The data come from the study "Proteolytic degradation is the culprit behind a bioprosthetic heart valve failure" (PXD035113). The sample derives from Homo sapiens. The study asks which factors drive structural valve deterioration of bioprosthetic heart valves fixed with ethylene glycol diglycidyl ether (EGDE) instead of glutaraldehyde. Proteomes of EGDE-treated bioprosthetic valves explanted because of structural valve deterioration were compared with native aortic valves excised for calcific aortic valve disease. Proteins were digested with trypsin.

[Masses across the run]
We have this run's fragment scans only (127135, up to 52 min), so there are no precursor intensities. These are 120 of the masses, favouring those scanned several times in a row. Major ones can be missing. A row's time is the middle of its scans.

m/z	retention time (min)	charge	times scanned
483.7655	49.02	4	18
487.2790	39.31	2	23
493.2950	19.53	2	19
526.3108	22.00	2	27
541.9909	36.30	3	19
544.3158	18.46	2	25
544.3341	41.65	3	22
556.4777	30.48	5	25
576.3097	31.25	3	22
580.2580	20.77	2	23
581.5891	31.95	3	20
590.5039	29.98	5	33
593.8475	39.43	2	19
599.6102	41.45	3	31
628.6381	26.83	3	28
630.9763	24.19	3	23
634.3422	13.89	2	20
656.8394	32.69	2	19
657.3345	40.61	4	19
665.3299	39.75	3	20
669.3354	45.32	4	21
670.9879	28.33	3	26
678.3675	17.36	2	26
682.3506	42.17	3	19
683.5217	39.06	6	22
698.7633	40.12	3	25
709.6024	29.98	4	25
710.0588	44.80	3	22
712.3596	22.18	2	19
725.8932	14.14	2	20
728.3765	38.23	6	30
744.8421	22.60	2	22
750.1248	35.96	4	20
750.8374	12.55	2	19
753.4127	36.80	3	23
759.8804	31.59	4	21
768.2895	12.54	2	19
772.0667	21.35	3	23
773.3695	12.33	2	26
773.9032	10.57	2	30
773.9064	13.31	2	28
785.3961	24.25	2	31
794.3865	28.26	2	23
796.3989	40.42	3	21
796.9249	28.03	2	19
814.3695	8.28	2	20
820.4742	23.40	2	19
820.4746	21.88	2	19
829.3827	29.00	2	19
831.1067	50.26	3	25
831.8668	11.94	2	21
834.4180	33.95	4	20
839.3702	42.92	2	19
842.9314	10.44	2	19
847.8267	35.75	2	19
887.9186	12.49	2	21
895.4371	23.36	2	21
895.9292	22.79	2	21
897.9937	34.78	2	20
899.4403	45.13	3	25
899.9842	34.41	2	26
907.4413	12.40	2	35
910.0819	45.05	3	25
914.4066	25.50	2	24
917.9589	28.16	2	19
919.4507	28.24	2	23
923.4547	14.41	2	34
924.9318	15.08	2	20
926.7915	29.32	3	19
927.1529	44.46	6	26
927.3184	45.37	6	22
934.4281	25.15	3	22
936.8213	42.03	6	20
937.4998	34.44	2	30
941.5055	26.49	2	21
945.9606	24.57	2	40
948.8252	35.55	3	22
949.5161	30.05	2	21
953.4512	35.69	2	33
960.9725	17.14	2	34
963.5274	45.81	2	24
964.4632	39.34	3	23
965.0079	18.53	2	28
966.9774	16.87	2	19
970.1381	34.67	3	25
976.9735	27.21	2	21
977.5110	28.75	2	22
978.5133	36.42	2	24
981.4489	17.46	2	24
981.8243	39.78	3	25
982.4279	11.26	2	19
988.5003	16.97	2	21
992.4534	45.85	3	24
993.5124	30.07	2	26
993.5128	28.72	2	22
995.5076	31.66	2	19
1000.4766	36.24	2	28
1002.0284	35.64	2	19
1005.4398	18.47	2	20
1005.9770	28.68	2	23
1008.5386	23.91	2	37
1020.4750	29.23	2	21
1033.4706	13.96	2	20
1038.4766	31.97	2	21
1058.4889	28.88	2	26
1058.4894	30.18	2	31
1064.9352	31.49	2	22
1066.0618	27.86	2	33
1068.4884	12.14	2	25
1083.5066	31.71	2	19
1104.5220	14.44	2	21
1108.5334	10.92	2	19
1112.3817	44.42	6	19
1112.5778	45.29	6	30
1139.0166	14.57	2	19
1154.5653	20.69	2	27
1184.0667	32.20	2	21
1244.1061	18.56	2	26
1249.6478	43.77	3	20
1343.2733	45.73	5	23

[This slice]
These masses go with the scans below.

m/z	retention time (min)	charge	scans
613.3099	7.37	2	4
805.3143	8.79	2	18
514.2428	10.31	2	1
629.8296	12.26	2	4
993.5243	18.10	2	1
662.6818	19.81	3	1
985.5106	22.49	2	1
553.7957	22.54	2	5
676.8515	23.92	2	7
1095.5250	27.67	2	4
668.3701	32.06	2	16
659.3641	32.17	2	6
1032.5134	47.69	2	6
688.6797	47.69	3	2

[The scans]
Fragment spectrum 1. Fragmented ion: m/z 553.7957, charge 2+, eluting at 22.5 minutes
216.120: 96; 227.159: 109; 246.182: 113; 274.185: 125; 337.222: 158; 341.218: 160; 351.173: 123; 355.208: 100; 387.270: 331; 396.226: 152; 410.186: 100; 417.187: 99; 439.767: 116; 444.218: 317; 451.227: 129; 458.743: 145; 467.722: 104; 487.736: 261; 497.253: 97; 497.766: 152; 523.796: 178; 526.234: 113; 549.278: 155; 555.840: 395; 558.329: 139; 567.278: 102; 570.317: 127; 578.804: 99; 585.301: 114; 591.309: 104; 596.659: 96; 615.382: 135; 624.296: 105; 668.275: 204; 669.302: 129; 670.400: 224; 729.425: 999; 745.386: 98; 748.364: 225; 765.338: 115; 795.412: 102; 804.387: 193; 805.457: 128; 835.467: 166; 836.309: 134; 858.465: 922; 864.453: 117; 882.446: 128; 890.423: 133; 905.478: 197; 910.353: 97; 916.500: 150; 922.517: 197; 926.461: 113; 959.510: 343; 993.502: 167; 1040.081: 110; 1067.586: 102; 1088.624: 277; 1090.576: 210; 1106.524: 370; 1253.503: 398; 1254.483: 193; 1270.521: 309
Sequence: FTENDLLVR (99%)
Peak annotations:
y2+	274.185
y3+	387.270
y5+	615.382
y6+	729.425
y7+	858.465
y8+	959.510

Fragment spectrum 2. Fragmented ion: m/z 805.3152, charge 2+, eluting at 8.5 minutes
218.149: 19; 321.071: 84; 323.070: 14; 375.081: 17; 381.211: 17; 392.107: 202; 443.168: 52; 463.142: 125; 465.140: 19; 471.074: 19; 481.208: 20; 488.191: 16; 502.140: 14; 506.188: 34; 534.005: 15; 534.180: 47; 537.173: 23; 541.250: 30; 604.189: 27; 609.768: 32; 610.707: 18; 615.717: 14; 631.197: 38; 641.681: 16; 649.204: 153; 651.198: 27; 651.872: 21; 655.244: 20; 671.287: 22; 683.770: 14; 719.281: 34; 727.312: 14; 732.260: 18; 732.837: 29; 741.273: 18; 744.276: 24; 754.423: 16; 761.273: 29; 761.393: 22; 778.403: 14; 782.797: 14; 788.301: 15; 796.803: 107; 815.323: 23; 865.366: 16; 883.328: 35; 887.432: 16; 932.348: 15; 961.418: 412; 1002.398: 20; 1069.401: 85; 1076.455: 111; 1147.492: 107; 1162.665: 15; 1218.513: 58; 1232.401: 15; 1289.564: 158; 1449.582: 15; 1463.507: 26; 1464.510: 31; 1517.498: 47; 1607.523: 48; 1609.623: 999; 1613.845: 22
Sequence: C[+57.0215]C[+57.0215]AAADPHE[+57.0215]C[+57.0215]YAK (85%) or C[+57.0215]C[+57.0215]AAADPH[+57.0215]EC[+57.0215]YAK (5%)
The fragments leave the site open.
Peak annotations (top candidate):
y2+	218.149
b2+	321.071
y3+	381.211
b3+	392.107
b4+	463.142
y7++	481.208
a5+	506.188
b5+	534.180
y4+	541.250
y10++	609.768
b6-H2O+	631.197
b6+	649.204
y5+	727.312
b12++	732.260
int PHE[+57.0215]C[+57.0215]Y	744.276
prec-NH3++	796.803
b8+	883.328
y7+	961.418
b9+	1069.401
y8+	1076.455
y9+	1147.492
y10+	1218.513
y11+	1289.564
y12+	1449.582
b12+	1463.507
b12+ M+1	1464.510
prec+	1609.623

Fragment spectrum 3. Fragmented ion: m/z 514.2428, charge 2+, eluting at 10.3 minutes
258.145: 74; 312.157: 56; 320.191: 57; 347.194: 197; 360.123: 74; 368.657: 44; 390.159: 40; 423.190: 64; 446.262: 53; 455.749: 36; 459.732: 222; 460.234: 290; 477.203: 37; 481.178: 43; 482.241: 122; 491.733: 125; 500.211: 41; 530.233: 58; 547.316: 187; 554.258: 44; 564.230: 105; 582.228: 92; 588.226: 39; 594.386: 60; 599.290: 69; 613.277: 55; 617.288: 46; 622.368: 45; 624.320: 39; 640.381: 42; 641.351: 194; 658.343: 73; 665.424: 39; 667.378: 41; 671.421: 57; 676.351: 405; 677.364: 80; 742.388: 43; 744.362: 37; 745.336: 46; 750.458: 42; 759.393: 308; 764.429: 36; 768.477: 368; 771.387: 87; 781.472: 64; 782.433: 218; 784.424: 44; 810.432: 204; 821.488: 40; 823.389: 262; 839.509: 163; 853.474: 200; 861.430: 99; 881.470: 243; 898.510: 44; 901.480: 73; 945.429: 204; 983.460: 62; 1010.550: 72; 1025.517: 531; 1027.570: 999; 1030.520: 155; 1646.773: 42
Sequence: [+57.0215]-FM[+15.9949]ETVAEK (90%)
Peak annotations:
y2-H2O+	258.145
y3+	347.194
y4+	446.262
b3+	481.178
prec-CH4SO++	482.241
y5+	547.316
b4+	582.228
y6-H2O+	658.343
y6+	676.351
y7-CH4SO+	759.393
y7+	823.389

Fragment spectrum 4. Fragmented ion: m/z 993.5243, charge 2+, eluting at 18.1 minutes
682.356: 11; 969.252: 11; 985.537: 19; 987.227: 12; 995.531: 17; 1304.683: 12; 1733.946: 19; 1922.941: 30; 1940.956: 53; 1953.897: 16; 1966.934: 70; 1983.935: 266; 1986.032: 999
Sequence: none found

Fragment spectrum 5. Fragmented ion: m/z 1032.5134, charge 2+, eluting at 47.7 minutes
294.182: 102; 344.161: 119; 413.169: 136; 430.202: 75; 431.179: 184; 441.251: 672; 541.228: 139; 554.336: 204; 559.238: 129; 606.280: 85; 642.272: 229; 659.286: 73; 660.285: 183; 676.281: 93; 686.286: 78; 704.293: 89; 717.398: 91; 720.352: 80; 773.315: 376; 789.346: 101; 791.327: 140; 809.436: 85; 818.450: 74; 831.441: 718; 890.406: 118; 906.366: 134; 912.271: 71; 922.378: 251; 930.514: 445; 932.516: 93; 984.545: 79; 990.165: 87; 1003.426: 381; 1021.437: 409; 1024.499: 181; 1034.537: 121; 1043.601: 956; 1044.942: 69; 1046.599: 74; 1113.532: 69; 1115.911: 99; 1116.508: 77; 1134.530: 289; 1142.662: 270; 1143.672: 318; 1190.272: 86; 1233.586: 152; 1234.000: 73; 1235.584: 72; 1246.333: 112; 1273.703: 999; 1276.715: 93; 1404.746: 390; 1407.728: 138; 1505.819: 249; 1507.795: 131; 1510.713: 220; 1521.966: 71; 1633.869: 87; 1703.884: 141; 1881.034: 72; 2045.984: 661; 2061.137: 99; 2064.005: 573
Sequence: DLDSQTMMVLVNYIFFK (99%)
Peak annotations:
y2+	294.182
b4-H2O+	413.169
b4+	431.179
y3+	441.251
b5-H2O+	541.228
y4+	554.336
b5+	559.238
b6-H2O+	642.272
b6+	660.285
y5+	717.398
b7-H2O+	773.315
b7+	791.327
y6+	831.441
b8+	922.378
y7+	930.514
b9-H2O+	1003.426
b9+	1021.437
y8+	1043.601
b10-H2O+	1116.508
b10+	1134.530
y9+	1142.662
y9+ M+1	1143.672
b11+	1233.586
y10+	1273.703
y11+	1404.746
y12+	1505.819
b13+	1510.713
y13+	1633.869
y14-NH3+	1703.884

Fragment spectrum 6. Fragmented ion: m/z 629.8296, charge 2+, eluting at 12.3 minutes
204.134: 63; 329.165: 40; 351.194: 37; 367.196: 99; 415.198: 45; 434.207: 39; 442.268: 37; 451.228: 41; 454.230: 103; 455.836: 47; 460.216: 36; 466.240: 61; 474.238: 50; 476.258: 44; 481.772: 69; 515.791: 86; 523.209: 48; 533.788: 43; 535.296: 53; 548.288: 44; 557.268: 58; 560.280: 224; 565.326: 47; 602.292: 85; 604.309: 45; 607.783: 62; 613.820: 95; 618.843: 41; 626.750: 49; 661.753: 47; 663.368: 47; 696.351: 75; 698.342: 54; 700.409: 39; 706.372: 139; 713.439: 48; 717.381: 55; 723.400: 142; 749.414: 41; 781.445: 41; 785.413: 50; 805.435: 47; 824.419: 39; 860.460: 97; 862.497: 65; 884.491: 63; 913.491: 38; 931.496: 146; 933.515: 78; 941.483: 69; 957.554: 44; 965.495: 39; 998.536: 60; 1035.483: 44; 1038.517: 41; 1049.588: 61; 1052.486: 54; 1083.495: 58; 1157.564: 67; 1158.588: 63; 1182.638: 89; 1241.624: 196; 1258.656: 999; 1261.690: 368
Sequence: NNVAHGIVSYGK (99%)
Peak annotations:
y2+	204.134
y3+	367.196
y4+	454.230
y10++	515.791
y5-H2O+	535.296
b7+	706.372
y7+	723.400
b8+	805.435
y8+	860.460
y9-H2O+	913.491
y9+	931.496
b10-NH3+	1038.517
prec+	1258.656

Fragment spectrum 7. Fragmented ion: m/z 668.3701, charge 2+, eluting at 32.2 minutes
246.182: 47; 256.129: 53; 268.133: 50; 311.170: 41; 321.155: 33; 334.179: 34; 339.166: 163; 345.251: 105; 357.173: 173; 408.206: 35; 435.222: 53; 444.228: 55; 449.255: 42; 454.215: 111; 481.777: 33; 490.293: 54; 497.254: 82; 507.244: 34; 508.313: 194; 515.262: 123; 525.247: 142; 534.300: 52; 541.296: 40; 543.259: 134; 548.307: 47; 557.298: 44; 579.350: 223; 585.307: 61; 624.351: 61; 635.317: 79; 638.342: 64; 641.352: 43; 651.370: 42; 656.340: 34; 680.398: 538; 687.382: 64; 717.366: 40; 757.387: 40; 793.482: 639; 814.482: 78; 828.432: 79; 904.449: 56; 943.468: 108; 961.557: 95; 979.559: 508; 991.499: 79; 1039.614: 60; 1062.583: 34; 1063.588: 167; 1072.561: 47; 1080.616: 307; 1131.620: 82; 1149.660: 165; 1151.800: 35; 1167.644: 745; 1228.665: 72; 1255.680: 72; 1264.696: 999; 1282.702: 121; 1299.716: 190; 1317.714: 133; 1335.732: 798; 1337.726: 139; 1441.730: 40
Sequence: APSTWLTAYVVK (99%)
Peak annotations:
y2+	246.182
b3+	256.129
int AYV	334.179
b4-H2O+	339.166
y3+	345.251
b4+	357.173
int TAYV	435.222
y8-NH3++	481.777
y4+	508.313
a5+	515.262
b5-H2O+	525.247
b5+	543.259
y5+	579.350
int PSTWL	585.307
b6+	656.340
y6+	680.398
b7+	757.387
y7+	793.482
b8+	828.432
y8-H2O+	961.557
y8+	979.559
b9+	991.499
y9-NH3+	1063.588
b10-H2O+	1072.561
y9+	1080.616
y10+	1167.644
y11+	1264.696
prec+	1335.732

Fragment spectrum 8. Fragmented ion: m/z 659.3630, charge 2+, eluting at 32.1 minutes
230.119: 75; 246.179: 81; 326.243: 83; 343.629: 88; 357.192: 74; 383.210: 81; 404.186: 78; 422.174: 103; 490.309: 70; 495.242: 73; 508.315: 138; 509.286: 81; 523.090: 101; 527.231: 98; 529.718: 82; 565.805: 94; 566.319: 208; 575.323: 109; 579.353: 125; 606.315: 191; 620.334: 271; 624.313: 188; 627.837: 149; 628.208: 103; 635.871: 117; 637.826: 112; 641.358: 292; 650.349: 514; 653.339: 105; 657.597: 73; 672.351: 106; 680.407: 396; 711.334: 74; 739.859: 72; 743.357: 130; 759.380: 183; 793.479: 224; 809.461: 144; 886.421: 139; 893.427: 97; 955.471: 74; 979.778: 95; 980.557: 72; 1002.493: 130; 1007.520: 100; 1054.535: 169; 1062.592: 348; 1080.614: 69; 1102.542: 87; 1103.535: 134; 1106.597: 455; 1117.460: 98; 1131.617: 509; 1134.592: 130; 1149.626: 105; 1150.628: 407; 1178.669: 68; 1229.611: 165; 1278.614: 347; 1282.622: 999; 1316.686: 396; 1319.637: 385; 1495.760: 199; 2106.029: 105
Against scan 7, the neutral mass is about 18.01 Da lighter. The peaks in common include scan 7's y2+, y4+, y5+, y6+ and y7+. Shifted by that mass: scan 7's y9+ to 1062.592, y10+ to 1149.626.
Sequence: APST[-18.0106]WLTAYVVK (55%) or APS[-18.0106]TWLTAYVVK (35%)
The fragments leave the site open.
Peak annotations (top candidate):
y2+	246.179
int T[-18.0106]WL	383.210
y4+	508.315
y10-H2O++	566.319
y10++	575.323
y5+	579.353
prec-H2O++	650.349
y6+	680.407
y7+	793.479
b9-H2O+	955.471
b10-H2O+	1054.535
y9+	1062.592
y10-H2O+	1131.617
y10+	1149.626

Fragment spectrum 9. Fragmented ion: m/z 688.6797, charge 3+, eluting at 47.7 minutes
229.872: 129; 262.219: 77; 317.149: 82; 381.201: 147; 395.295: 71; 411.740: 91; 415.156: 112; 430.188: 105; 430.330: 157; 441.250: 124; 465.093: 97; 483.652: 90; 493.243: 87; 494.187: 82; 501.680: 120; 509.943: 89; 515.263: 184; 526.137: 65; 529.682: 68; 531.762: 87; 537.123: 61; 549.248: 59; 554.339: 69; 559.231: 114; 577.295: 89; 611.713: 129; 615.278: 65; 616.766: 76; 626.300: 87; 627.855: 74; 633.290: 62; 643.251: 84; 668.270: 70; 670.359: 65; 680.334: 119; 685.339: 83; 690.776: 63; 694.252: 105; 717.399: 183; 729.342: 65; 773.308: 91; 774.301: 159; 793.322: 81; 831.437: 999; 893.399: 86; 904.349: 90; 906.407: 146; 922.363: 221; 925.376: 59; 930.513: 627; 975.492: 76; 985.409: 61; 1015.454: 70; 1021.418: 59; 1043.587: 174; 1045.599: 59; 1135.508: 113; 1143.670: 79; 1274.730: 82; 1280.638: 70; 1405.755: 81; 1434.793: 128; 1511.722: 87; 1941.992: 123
The same neutral mass as scan 5, in a different charge state and at about the same time. Recurring here: scan 5's b8+, b9+, y3+, y4+, y5+, y6+, y7+ and y8+.
Sequence: DLDSQTMMVLVNYIFFK (99%)
Peak annotations:
y3+	441.250
y4+	554.339
b5+	559.231
b6-NH3+	643.251
y5+	717.399
b7-H2O+	773.308
b7-NH3+	774.301
y6+	831.437
b8-H2O+	904.349
b8+	922.363
y7+	930.513
b9+	1021.418
y8+	1043.587

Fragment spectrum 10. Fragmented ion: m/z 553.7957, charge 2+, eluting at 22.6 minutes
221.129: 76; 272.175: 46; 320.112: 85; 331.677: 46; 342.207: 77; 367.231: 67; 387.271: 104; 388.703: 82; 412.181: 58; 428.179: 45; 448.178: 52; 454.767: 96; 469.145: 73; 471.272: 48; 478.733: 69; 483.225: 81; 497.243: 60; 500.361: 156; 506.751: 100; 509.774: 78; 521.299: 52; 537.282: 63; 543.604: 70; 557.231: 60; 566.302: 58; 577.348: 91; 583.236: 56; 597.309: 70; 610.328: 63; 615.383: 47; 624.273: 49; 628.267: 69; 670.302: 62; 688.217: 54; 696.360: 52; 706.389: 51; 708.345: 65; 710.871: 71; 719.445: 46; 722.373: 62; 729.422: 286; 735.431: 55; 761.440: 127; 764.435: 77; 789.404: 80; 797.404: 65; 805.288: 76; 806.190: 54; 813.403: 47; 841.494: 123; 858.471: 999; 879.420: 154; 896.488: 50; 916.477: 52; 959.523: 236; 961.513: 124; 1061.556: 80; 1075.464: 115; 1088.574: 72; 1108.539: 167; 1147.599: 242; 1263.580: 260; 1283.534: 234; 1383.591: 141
The same precursor as scan 1 and at about the same time. Shared peaks include that scan's y3+, y5+, y6+, y7+ and y8+.
Sequence: FTENDLLVR (99%)
Peak annotations:
a2+	221.129
y3+	387.271
y4+	500.361
y5+	615.383
y6+	729.422
y7+	858.471
y8+	959.523

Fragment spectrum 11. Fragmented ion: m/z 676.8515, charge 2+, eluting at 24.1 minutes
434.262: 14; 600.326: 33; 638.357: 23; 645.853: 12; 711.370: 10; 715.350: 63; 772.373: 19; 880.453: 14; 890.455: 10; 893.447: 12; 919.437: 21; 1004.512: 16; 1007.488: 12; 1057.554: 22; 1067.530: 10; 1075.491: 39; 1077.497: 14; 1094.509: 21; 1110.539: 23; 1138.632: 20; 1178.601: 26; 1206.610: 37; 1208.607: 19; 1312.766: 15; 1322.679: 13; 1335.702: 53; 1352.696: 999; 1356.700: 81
Sequence: RGWVTDGFSSLK (90%)
Peak annotations:
y4+	434.262
b5+	600.326
y6+	638.357
b6+	715.350
b7+	772.373
b8+	919.437
b10-H2O+	1075.491
y11-H2O+	1178.601
b11+	1206.610
prec+	1352.696

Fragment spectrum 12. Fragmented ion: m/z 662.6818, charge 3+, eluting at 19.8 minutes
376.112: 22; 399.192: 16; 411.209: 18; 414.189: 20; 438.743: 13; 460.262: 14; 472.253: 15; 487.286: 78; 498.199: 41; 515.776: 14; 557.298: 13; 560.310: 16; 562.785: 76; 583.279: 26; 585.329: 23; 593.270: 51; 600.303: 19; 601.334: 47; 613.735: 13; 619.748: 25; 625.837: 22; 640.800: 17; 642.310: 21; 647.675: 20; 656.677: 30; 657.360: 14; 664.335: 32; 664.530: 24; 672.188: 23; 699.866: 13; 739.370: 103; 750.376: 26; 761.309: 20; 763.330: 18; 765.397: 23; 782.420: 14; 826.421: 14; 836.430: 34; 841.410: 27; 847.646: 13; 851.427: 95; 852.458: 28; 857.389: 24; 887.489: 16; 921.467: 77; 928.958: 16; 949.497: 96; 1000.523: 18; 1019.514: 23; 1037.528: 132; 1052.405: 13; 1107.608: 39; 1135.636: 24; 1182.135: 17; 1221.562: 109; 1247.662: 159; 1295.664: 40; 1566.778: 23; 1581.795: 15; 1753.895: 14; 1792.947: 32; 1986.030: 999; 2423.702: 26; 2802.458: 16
Sequence: [+57.0215]-HDTSLKPISVSYNPATAK (20%) or H[+57.0215]DTSLKPISVSYNPATAK (10%) or HD[+57.0215]TSLKPISVSYNPATAK (5%)
The fragments leave the site open.
Peak annotations (top candidate):
y5+	487.286
b4+	498.199
b5-H2O+	593.270
y6+	601.334
prec-H2O+++	656.677
b6+	739.370
b13++	750.376
b7+	836.430
y8+	851.427
y17-H2O++	887.489
b8+	949.497
b9-NH3+	1019.514
y10+	1037.528
y12+	1247.662
prec+	1986.030

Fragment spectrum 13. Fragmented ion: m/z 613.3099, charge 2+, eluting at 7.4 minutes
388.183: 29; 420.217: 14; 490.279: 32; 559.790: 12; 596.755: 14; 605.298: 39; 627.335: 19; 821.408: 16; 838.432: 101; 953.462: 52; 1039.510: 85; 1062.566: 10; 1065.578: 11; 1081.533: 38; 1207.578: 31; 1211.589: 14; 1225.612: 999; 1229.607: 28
Sequence: SGKDPNHFRPA (99%)
Peak annotations:
b4+	388.183
y4+	490.279
y5+	627.335
y7-NH3+	821.408
y7+	838.432
y8+	953.462
b9+	1039.510
prec+	1225.612

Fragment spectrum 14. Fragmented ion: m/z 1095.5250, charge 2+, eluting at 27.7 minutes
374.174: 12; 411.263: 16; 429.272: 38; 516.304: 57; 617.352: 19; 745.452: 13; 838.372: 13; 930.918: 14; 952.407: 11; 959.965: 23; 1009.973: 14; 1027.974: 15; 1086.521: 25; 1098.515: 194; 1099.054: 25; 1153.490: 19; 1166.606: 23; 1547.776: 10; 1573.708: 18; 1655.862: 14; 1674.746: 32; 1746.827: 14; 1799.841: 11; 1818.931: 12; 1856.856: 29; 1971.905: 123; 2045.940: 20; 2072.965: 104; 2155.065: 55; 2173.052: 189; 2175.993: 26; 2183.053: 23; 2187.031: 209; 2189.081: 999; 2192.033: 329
Sequence: SGEVYTC[+57.0215]QVEHPSVTSPLTV (90%)
Peak annotations:
y4-H2O+	411.263
y4+	429.272
y5+	516.304
y6+	617.352
b19-H2O++	1027.974
prec-H2O++	1086.521
b10+	1153.490
y11+	1166.606
b14+	1573.708
b15+	1674.746
b18+	1971.905
b19+	2072.965

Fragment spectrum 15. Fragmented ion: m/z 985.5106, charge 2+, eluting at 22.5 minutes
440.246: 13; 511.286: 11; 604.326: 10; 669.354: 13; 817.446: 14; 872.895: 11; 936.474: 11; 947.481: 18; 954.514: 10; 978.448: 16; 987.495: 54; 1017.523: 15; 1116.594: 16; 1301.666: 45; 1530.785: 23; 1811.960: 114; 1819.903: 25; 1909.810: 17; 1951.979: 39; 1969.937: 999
Sequence: SAPAITQGQVAEGGVLDASAK (90%)
Peak annotations:
b5+	440.246
y6+	604.326
b7+	669.354
y9+	817.446
b10-NH3+	936.474
y11+	1017.523
y12+	1116.594
y14+	1301.666
y16+	1530.785
y19+	1811.960

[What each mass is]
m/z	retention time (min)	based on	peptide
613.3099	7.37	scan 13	SGKDPNHFRPA
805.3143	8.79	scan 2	C[+57.0215]C[+57.0215]AAADPHE[+57.0215]C[+57.0215]YAK (site uncertain)
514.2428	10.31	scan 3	[+57.0215]-FM[+15.9949]ETVAEK
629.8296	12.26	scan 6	NNVAHGIVSYGK
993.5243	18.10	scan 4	unknown
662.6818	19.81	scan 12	[+57.0215]-HDTSLKPISVSYNPATAK (only a guess)
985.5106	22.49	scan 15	SAPAITQGQVAEGGVLDASAK
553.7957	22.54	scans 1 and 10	FTENDLLVR
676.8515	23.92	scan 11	RGWVTDGFSSLK
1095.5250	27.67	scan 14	SGEVYTC[+57.0215]QVEHPSVTSPLTV
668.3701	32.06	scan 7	APSTWLTAYVVK
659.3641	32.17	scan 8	APST[-18.0106]WLTAYVVK (site uncertain)
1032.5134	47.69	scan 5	DLDSQTMMVLVNYIFFK
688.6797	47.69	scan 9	DLDSQTMMVLVNYIFFK